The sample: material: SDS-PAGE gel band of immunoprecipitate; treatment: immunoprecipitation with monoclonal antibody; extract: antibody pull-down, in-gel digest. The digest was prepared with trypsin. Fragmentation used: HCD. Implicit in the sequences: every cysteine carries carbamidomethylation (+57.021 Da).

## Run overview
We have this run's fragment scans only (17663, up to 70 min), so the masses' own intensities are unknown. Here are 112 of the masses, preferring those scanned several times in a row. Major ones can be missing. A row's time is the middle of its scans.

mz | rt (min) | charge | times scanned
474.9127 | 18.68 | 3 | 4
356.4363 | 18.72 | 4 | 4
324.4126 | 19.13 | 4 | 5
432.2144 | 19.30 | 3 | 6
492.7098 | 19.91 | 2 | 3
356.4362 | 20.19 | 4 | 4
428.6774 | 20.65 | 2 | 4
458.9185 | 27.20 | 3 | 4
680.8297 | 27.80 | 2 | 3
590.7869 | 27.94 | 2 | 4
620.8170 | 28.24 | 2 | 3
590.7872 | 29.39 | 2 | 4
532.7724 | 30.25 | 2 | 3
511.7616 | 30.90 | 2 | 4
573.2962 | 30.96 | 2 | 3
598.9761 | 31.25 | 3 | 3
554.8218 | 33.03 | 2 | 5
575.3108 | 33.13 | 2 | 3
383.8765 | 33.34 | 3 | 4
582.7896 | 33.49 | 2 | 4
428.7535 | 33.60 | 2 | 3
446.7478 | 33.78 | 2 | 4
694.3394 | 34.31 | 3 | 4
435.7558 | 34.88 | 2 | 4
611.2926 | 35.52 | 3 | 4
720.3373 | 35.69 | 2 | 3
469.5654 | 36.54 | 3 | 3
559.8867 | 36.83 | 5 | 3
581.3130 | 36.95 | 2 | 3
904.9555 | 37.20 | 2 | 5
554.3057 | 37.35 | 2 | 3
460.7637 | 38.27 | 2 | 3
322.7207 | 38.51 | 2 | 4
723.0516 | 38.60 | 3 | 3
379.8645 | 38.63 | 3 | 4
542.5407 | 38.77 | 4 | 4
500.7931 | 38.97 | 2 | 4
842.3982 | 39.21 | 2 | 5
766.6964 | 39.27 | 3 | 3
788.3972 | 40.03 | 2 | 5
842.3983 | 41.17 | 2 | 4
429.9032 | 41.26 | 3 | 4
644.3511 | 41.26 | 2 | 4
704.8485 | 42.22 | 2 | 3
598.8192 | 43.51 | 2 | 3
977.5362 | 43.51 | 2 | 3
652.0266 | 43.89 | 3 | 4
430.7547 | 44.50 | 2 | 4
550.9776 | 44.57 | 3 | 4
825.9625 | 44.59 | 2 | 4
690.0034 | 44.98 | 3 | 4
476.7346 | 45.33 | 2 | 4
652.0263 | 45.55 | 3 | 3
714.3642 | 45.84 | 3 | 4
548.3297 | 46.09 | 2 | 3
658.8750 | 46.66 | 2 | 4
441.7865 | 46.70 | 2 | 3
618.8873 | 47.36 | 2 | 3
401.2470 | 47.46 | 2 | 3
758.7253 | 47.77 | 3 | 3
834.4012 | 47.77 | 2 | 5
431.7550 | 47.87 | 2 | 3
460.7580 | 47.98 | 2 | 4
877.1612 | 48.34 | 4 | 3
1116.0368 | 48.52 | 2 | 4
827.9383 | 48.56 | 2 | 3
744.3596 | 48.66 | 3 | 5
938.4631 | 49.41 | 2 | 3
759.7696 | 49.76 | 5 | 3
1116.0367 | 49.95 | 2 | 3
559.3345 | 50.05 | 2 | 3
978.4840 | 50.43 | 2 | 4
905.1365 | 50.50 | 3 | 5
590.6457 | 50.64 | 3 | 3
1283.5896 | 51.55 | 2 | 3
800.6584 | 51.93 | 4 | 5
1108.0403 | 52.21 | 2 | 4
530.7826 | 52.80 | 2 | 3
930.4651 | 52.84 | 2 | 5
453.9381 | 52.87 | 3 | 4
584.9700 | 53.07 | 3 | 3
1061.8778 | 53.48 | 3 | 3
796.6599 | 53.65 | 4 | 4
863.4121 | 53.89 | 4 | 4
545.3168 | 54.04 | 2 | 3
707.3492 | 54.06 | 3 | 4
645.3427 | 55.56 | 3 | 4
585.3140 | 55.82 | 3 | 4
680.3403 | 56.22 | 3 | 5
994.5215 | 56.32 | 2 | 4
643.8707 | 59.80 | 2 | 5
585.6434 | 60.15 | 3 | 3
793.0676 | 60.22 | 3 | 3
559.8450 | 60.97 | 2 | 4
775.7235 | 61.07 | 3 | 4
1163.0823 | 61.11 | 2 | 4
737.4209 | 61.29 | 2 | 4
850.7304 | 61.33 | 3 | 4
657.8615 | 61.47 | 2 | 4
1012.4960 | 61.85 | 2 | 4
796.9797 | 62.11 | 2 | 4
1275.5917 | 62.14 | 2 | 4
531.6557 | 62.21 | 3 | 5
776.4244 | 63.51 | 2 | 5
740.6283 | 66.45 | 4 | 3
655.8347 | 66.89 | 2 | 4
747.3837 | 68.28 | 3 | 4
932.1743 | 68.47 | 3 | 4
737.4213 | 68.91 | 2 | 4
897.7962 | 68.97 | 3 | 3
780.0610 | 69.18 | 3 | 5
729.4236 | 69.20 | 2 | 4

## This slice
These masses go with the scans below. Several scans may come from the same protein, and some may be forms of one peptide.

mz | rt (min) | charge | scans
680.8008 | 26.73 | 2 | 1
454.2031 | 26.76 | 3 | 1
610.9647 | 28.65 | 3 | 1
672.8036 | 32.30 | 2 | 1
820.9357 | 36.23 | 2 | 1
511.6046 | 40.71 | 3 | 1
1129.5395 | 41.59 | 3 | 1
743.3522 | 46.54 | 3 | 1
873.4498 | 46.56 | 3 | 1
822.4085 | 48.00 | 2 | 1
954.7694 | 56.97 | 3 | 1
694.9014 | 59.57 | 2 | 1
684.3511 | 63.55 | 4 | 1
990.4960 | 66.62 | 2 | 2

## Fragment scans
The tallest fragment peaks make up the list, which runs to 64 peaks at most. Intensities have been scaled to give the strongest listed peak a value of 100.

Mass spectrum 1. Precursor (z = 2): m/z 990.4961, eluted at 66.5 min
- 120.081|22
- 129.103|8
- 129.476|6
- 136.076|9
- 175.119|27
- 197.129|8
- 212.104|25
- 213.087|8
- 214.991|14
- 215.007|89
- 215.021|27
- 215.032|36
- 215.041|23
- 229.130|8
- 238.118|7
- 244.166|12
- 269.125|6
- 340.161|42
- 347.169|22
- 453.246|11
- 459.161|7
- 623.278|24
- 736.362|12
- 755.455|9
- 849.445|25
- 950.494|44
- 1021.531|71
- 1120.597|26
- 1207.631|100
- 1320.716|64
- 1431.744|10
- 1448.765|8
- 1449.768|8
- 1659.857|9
Suggested sequence: no reliable match

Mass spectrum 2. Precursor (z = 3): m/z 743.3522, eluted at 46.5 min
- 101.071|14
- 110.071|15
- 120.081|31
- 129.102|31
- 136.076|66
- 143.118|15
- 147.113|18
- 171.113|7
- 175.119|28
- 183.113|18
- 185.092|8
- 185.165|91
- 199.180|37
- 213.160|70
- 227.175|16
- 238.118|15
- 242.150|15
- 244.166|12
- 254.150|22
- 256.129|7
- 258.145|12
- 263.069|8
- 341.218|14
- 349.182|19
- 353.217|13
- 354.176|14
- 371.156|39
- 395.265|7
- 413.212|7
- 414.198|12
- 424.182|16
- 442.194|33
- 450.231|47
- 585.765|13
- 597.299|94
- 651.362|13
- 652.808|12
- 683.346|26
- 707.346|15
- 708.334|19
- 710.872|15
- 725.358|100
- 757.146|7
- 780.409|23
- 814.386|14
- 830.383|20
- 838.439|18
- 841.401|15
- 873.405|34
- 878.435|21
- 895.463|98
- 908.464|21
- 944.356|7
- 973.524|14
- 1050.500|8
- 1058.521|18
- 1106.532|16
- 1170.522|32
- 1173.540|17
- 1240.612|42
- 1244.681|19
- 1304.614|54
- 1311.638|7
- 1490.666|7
Suggested sequence: LLTHWEQM(ox)DYGLQFTSSR (99%)
Protein: ORM1-like protein 2 (ORMDL2, Q53FV1, Homo sapiens)
Peak assignments: 725.36 [y6+], 895.46 [y8+], 597.30 [y5+], 136.08 [immonium Y], 450.23 [y4+], 199.18 [a2+], 1170.52 [b9+], 120.08 [immonium F], 175.12 [y1+], 780.41 [b6+], 908.46 [b7+], 878.44 [y8-NH3+], 708.33 [y6-NH3+], 349.18 [y3+], 838.44 [y7+], 1058.52 [y9+], 1173.54 [y10+], 227.18 [b2+], 1106.53 [b9-CH4SO+], 143.12 [internal-GL-CO], 110.07 [immonium H], 707.35 [y6-H2O+], 242.15 [internal-LQ], 101.07 [immonium Q], 354.18 [y6-H2O++], 585.77 [b9++], 651.36 [b5+], 263.07 [internal-M(ox)D], 171.11 [internal-GL]

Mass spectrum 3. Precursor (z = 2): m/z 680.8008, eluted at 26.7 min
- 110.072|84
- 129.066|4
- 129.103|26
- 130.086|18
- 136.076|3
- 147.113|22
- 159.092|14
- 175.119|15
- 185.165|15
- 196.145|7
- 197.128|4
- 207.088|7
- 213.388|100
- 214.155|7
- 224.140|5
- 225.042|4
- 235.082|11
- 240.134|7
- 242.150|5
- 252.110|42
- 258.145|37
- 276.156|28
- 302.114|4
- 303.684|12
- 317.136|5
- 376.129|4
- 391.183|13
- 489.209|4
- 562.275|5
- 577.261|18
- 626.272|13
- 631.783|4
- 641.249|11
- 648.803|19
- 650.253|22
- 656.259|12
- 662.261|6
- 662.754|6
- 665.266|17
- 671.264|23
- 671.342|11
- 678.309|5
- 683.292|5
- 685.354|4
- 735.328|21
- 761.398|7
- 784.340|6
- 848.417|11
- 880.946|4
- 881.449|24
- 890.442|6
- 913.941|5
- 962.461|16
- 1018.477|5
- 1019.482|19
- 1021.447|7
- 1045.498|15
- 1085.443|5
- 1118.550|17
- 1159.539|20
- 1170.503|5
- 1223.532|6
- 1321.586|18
Suggested sequence: HNM(ox)NIGTWDEK (99%)
Protein: YTH domain-containing family protein 3 (YTHDF3, Q7Z739, Homo sapiens)
Peak assignments: 110.07 [immonium H], 252.11 [b2+], 258.15 [y2-H2O+], 276.16 [y2+], 129.10 [y1-H2O+], 147.11 [y1+], 735.33 [y6+], 1159.54 [y10-CH4SO+], 648.80 [precursor-CH4SO++], 577.26 [y4+], 130.09 [y1-NH3+], 962.46 [y8+], 1045.50 [y9-CH4SO+], 159.09 [immonium W], 391.18 [y3+], 626.27 [b5+], 848.42 [y7+], 235.08 [b2-NH3+], 1021.45 [b9-CH4SO+], 1223.53 [y10+], 784.34 [b7+], 683.29 [b6+], 562.28 [b5-CH4SO+], 1085.44 [b9+], 678.31 [y5+], 376.13 [internal-NM(ox)N], 302.11 [internal-WD]

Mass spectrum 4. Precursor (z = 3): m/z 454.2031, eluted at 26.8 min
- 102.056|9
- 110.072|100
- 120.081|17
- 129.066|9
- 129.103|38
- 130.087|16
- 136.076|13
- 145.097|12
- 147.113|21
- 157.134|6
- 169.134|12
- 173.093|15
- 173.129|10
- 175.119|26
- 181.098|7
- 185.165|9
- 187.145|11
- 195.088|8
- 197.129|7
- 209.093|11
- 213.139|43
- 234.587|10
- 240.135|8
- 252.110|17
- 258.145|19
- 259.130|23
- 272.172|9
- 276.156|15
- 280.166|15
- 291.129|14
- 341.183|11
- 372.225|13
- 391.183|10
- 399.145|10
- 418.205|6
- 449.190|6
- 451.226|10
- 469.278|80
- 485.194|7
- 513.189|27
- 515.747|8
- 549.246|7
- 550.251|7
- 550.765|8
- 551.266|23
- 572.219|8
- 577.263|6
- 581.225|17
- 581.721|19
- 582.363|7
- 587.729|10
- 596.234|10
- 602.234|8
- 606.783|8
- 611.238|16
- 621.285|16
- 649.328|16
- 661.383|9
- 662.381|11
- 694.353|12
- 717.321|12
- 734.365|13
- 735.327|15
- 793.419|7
Same neutral mass as scan 3, in a different charge state and at about the same time. Recurring here: scan 3's b2+, y1+, y2+, y3+, y4+ and y6+.
Suggested sequence: HNM(ox)NIGTWDEK (99%)
Protein: YTH domain-containing family protein 3 (YTHDF3, Q7Z739, Homo sapiens)
Peak assignments: 110.07 [immonium H], 129.10 [y1-H2O+], 513.19 [b4+], 259.13 [y2-NH3+], 147.11 [y1+], 258.15 [y2-H2O+], 252.11 [b2+], 130.09 [y1-NH3+], 276.16 [y2+], 735.33 [y6+], 717.32 [y6-H2O+], 391.18 [y3+], 399.15 [b3+], 102.06 [immonium E], 485.19 [a4+], 577.26 [y4+], 449.19 [b4-CH4SO+]

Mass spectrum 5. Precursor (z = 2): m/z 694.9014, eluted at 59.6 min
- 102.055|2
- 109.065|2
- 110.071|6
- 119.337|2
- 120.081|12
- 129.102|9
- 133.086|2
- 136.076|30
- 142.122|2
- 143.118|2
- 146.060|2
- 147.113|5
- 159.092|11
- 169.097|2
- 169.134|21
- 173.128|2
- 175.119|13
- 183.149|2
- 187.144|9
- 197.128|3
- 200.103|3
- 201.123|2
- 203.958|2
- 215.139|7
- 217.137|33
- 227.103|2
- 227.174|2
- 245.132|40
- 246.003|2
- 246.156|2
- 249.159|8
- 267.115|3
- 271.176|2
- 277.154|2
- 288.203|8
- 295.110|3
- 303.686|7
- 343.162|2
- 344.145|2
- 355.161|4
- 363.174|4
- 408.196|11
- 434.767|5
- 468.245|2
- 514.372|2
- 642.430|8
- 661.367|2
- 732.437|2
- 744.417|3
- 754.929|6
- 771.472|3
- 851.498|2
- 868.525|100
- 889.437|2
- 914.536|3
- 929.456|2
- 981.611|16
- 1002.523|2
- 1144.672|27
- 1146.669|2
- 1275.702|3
Suggested sequence: no peptide assigned

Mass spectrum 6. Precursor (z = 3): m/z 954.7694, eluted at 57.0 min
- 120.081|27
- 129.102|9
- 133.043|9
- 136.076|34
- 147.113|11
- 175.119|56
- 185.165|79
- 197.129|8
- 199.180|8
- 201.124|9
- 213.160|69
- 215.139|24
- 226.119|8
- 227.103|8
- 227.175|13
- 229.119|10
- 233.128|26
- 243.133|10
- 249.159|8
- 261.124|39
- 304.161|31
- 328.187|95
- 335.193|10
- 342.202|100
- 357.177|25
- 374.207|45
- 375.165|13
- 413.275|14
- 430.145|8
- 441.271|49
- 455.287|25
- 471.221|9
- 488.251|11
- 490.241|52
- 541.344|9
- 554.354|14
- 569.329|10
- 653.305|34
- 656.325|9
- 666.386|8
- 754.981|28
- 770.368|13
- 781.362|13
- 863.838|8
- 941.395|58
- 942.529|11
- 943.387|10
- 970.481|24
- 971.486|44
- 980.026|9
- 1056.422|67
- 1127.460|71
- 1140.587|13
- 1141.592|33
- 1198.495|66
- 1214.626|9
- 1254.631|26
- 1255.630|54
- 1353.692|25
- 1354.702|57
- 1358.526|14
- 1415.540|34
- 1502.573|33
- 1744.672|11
Suggested sequence: VIEINPYLLGTM(ox)SGCAADCQYWER (99%)
Protein: Proteasome subunit beta type-8 (PSMB8, P28062, Homo sapiens)
Peak assignments: 342.20 [b3+], 185.17 [a2+], 1127.46 [y8+], 213.16 [b2+], 1056.42 [y7+], 1198.50 [y9+], 941.40 [y6+], 175.12 [y1+], 490.24 [y3+], 374.21 [internal-PYL], 261.12 [internal-PY], 1415.54 [y11+], 653.31 [y4+], 136.08 [immonium Y], 1502.57 [y12+], 304.16 [y2+], 233.13 [internal-PY-CO], 357.18 [internal-EIN], 455.29 [b4+], 215.14 [internal-IE-CO], 1358.53 [y10+], 375.17 [internal-NPY], 227.18 [internal-LL], 781.36 [y5+], 942.53 [b8+], 488.25 [internal-INPY], 569.33 [b5+], 243.13 [internal-IE], 133.04 [immonium C(cam)], 199.18 [internal-LL-CO], 666.39 [b6+]

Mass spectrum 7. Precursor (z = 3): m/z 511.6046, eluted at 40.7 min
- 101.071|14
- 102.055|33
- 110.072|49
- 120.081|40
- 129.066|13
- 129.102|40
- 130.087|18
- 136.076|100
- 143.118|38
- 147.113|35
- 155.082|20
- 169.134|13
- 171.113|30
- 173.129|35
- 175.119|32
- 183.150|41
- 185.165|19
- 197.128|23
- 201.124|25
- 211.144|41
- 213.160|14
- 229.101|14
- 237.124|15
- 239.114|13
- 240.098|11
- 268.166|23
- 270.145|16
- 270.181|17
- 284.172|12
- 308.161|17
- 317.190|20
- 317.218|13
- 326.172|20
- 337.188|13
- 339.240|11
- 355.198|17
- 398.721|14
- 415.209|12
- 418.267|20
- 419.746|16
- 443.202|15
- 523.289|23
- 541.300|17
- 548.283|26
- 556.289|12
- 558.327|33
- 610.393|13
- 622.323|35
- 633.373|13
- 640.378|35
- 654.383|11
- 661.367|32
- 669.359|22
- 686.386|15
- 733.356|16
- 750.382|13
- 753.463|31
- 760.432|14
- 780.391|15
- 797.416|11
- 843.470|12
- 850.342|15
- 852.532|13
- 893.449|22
Suggested sequence: VPGISSIEQGM(ox)TGLK (99%)
Protein: YTH domain-containing family protein 3 (YTHDF3, Q7Z739, Homo sapiens)
Peak assignments: 129.10 [y1-H2O+], 147.11 [y1+], 622.32 [y6+], 102.06 [immonium E], 558.33 [y6-CH4SO+], 201.12 [y4-NH3++], 197.13 [b2+], 268.17 [internal-PGI], 523.29 [b6-H2O+], 418.27 [y4+], 130.09 [y1-NH3+], 355.20 [internal-PGIS], 541.30 [b6+], 733.36 [y7-NH3+], 686.39 [y7-CH4SO+], 101.07 [immonium Q], 317.22 [y3+], 169.13 [a2+], 750.38 [y7+], 654.38 [b7+]

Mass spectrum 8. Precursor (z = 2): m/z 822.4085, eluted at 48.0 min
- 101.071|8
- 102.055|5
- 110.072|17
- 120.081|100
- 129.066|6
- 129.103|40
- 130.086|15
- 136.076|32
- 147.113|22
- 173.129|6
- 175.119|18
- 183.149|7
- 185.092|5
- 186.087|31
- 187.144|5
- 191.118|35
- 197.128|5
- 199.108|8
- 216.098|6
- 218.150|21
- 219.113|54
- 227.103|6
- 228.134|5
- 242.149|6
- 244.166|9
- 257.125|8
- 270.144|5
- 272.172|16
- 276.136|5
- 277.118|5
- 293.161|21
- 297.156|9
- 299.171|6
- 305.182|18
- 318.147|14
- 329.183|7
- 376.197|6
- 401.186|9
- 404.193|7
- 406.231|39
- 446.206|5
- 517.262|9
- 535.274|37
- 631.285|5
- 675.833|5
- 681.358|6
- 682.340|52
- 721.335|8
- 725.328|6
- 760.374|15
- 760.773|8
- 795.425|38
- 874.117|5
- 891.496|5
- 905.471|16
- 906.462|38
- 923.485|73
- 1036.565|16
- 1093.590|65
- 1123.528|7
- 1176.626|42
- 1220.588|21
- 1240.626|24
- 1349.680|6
Suggested sequence: FAGQM(ox)GIQLFETSAK (99%)
Protein: Ras-related protein Rab-35 (RAB35, Q15286, Homo sapiens)
Peak assignments: 120.08 [immonium F], 923.49 [y8+], 1093.59 [y10+], 219.11 [b2+], 682.34 [y6+], 1176.63 [y11-CH4SO+], 129.10 [y1-H2O+], 406.23 [y4+], 795.43 [y7+], 906.46 [y8-NH3+], 535.27 [y5+], 191.12 [a2+], 186.09 [internal-GQ], 1240.63 [y11+], 147.11 [y1+], 1220.59 [b11-H2O+], 218.15 [y2+], 305.18 [y3+], 1036.57 [y9+], 905.47 [y8-H2O+], 130.09 [y1-NH3+], 318.15 [internal-M(ox)GI], 517.26 [y5-H2O+], 101.07 [immonium Q], 257.13 [internal-AGQ], 721.34 [b7+], 404.19 [b4+], 376.20 [a4+], 299.17 [internal-GIQ], 129.07 [internal-AG], 242.15 [internal-IQ], 277.12 [internal-FE], 446.21 [internal-QM(ox)GI], 102.06 [immonium E], 276.14 [b3+]

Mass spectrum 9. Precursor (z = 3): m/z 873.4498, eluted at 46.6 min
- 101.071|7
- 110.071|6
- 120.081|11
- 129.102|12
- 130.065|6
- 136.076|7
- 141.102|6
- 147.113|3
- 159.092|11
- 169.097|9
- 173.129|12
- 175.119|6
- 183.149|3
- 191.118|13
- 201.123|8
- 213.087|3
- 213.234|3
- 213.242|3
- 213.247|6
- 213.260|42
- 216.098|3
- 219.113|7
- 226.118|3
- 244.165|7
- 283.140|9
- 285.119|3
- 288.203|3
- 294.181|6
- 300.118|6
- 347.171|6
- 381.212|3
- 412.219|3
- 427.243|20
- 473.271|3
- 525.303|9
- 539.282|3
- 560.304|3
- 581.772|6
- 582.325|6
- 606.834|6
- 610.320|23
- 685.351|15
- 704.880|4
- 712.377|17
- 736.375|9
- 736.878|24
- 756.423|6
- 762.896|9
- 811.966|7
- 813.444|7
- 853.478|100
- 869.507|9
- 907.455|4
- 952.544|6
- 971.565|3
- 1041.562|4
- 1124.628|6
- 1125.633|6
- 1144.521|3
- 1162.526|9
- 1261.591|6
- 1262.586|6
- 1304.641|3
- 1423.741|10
Suggested sequence: TVGTALSSSGMTSIATNSVPPVSSAAPK (90%)
Protein: YTH domain-containing family protein 3 (YTHDF3, Q7Z739, Homo sapiens)
Peak assignments: 853.48 [y9+], 427.24 [y9++], 173.13 [a2+], 129.10 [y1-H2O+], 525.30 [b6-H2O+], 201.12 [b2+], 244.17 [y2+], 294.18 [internal-VPP], 756.42 [y8+], 952.54 [y10+], 539.28 [internal-PPVSSA], 412.22 [b5-H2O+], 381.21 [internal-SVPP], 147.11 [y1+], 560.30 [y6+], 473.27 [y5+]

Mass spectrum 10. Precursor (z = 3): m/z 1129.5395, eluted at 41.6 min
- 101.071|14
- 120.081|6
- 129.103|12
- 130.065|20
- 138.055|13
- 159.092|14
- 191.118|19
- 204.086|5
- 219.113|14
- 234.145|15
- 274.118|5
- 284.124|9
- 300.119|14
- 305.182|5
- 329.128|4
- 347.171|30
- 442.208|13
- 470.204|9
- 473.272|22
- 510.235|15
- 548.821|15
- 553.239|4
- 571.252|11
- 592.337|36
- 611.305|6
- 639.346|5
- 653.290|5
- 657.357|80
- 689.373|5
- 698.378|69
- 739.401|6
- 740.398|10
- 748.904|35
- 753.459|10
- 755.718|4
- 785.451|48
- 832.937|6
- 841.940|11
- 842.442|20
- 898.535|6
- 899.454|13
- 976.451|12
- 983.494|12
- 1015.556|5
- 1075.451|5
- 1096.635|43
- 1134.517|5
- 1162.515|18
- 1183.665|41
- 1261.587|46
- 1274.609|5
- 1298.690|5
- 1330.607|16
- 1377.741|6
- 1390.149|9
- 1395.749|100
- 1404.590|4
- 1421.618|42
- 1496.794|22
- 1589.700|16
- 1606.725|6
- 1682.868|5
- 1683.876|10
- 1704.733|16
Suggested sequence: no peptide assigned
Seems to contain ions of: AFQYVETHGEVCPANWTPDSPTIKPSPAASK (3+, m/z 1129.21): 219.11 [b2+], 234.15 [y2+], 305.18 [y3+], 347.17 [b3+], 473.27 [y5+], 510.24 [b4+], 657.36 [y7+], 785.45 [y8+], 898.54 [y9+], 976.45 [b8+], 1096.64 [y11+], 1162.52 [b10+], 1183.67 [y12+], 1261.59 [b11+], 1298.69 [y13+], 1395.75 [y14+], 1421.62 [b12+], 1496.79 [y15+], 1589.70 [b14+], 1682.87 [y16+]

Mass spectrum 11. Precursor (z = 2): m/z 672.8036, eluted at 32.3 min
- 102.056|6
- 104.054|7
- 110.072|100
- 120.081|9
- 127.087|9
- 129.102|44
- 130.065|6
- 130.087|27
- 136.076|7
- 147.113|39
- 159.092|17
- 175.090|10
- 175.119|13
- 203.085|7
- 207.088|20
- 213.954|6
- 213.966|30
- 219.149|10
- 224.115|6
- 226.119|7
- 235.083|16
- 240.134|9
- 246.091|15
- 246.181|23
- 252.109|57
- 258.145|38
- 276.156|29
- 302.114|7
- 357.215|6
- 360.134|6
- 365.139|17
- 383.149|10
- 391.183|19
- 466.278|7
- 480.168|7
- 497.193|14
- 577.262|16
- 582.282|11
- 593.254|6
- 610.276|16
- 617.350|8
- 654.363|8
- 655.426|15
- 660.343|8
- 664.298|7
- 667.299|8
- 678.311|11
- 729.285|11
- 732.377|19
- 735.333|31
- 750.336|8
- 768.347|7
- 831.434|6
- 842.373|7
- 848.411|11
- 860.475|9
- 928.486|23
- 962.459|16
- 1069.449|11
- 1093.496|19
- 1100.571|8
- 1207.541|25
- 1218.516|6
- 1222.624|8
Relative to scan 3, this peptide measures about 15.99 Da lighter. The peaks in common include scan 3's y1+, y2+, y3+, y4+, y5+, y6+, y7+ and y8+. Shifted by that mass: scan 3's b5+ to 610.28, b6+ to 667.30, b7+ to 768.35, b9+ to 1069.45, y10+ to 1207.54.
Suggested sequence: HNMNIGTWDEK (99%)
Protein: YTH domain-containing family protein 3 (YTHDF3, Q7Z739, Homo sapiens)
Peak assignments: 110.07 [immonium H], 252.11 [b2+], 129.10 [y1-H2O+], 147.11 [y1+], 258.15 [y2-H2O+], 735.33 [y6+], 276.16 [y2+], 130.09 [y1-NH3+], 1207.54 [y10+], 1093.50 [y9+], 391.18 [y3+], 365.14 [b3-H2O+], 159.09 [immonium W], 962.46 [y8+], 610.28 [b5+], 235.08 [b2-NH3+], 577.26 [y4+], 246.09 [internal-NM], 497.19 [b4+], 848.41 [y7+], 1069.45 [b9+], 582.28 [a5+], 678.31 [y5+], 383.15 [b3+], 667.30 [b6+], 750.34 [b7-H2O+], 302.11 [internal-WD], 104.05 [immonium M], 480.17 [b4-NH3+], 768.35 [b7+], 224.12 [a2+], 593.25 [b5-NH3+], 102.06 [immonium E], 360.13 [internal-NMN]

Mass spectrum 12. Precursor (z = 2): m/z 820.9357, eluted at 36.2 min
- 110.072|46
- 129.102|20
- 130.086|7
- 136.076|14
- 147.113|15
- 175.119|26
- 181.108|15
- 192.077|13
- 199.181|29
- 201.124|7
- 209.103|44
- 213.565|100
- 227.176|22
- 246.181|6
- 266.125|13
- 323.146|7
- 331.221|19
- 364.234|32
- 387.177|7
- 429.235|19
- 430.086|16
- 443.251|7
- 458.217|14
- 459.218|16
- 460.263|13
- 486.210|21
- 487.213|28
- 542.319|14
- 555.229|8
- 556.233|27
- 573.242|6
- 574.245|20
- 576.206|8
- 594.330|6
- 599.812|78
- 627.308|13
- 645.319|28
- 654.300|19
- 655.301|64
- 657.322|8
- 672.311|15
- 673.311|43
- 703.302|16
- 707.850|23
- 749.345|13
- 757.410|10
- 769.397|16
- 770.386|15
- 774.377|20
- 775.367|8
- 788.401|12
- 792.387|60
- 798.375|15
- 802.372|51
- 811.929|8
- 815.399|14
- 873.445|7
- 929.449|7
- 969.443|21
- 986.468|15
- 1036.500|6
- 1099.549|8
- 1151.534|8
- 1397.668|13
Suggested sequence: IITDVIGNPEEERR (99%)
Protein: SWI/SNF-related matrix-associated actin-dependent regulator of chromatin subfamily D member 2 (SMARCD2, Q92925, Homo sapiens)
Peak assignments: 599.81 [y10++], 199.18 [a2+], 175.12 [y1+], 707.85 [y12++], 227.18 [b2+], 969.44 [y8-NH3+], 331.22 [y2+], 429.24 [internal-ITDV], 798.38 [y6-NH3+], 986.47 [y8+], 542.32 [b5+], 815.40 [y6+], 460.26 [y3+], 1397.67 [y12-NH3+], 657.32 [y11++], 811.93 [precursor-H2O++], 1099.55 [y9+], 443.25 [b4+], 929.45 [y7+]

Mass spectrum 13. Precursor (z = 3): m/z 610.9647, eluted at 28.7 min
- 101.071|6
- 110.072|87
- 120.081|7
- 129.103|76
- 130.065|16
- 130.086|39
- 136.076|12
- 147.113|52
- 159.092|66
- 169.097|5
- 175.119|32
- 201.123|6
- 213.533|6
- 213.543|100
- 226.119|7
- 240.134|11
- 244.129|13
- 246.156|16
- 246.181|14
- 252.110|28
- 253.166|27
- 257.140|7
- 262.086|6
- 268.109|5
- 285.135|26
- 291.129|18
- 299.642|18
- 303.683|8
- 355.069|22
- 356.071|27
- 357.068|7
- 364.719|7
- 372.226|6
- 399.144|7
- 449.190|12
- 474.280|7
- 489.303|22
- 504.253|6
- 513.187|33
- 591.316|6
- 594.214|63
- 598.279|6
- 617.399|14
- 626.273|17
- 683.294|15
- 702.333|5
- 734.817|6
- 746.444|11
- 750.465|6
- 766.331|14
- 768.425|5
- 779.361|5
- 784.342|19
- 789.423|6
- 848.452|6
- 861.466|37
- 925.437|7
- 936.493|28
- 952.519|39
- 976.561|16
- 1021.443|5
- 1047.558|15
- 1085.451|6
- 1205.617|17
Against scan 4, this peptide measures about 470.28 Da heavier. The peaks in common include scan 4's b2+, b3+, b4+ and y1+. Moved by the same mass: scan 4's y2+ to 746.44 (y7+ here), y3+ to 861.47 (y8+ here), y4+ to 1047.56 (y9+ here), y6+ to 1205.62 (y11+ here).
Suggested sequence: HNM(ox)NIGTWDEKGSVVK (99%)
Protein: YTH domain-containing family protein 3 (YTHDF3, Q7Z739, Homo sapiens)
Peak assignments: 110.07 [immonium H], 129.10 [y1-H2O+], 159.09 [immonium W], 147.11 [y1+], 130.09 [y1-NH3+], 861.47 [y8+], 513.19 [b4+], 252.11 [b2+], 489.30 [y5+], 784.34 [b7+], 1205.62 [y11+], 626.27 [b5+], 1047.56 [y9+], 683.29 [b6+], 246.18 [y2+], 766.33 [b7-H2O+], 617.40 [y6+], 244.13 [internal-GSV], 449.19 [b4-CH4SO+], 746.44 [y7+], 399.14 [b3+], 364.72 [y7-H2O++], 226.12 [internal-GSV-H2O], 262.09 [internal-NM(ox)], 598.28 [a5+], 1085.45 [b9+], 372.23 [internal-KGSV], 734.82 [b13-H2O++]

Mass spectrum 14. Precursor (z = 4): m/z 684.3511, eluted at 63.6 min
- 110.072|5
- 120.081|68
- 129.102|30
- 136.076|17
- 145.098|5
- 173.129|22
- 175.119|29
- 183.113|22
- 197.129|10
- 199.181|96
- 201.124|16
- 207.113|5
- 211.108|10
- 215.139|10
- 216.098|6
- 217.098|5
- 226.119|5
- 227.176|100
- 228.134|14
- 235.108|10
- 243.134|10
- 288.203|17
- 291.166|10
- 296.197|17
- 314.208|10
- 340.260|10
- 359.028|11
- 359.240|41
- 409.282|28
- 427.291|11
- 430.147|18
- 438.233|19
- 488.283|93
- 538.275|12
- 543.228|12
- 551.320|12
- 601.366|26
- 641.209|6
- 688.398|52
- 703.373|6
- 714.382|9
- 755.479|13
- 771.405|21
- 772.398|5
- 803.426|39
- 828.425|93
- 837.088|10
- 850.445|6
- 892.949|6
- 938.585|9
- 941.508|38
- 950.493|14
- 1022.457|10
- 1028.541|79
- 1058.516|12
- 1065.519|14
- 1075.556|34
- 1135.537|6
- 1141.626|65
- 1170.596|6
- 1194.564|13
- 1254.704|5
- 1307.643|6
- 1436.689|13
Suggested sequence: LNTAEDAKDVIKEIEDFDSLEALR (99%)
Protein: Ran GTPase-activating protein 1 (RANGAP1, P46060, Homo sapiens)
Peak assignments: 488.28 [y4+], 120.08 [immonium F], 688.40 [y6+], 359.24 [y3+], 803.43 [y7+], 175.12 [y1+], 601.37 [y5+], 288.20 [y2+], 950.49 [y8+], 228.13 [b2+], 1065.52 [y9+], 1194.56 [y10+], 1436.69 [y12+], 1058.52 [b19-H2O++], 211.11 [b2-NH3+], 892.95 [b16++], 1170.60 [b11+], 1307.64 [y11+]
Probable co-eluting peptide: ILLSIGGYLFGSK (2+, m/z 684.40): 227.18 [b2+], 291.17 [y3+], 340.26 [b3+], 427.29 [b4+], 438.23 [y4+], 551.32 [y5+], 714.38 [y6+], 771.41 [y7+], 828.43 [y8+], 941.51 [y9+], 1028.54 [y10+], 1141.63 [y11+], 1254.70 [y12+]

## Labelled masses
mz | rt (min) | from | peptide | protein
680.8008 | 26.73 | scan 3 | HNM(ox)NIGTWDEK | YTHDF3
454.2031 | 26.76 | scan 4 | HNM(ox)NIGTWDEK | YTHDF3
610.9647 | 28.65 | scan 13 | HNM(ox)NIGTWDEKGSVVK | YTHDF3
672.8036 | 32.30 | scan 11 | HNMNIGTWDEK | YTHDF3
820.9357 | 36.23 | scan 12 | IITDVIGNPEEERR | SMARCD2
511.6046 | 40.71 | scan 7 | VPGISSIEQGM(ox)TGLK | YTHDF3
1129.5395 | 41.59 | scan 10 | unlabelled | -
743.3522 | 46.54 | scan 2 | LLTHWEQM(ox)DYGLQFTSSR | ORMDL2
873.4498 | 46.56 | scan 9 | TVGTALSSSGMTSIATNSVPPVSSAAPK | YTHDF3
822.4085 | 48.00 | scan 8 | FAGQM(ox)GIQLFETSAK | RAB35
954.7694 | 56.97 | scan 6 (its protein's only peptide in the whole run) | VIEINPYLLGTM(ox)SGCAADCQYWER | PSMB8 (rests on one peptide)
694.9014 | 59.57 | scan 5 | unlabelled | -
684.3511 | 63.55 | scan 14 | LNTAEDAKDVIKEIEDFDSLEALR | RANGAP1
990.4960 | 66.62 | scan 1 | unlabelled | -

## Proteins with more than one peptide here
- Scans 3, 4, 7, 9, 11 and 13: 4 peptides of YTH domain-containing family protein 3 (YTHDF3, Q7Z739, Homo sapiens). These scans cover residues 181-195, 207-234 and 272-287 of its 585 residues.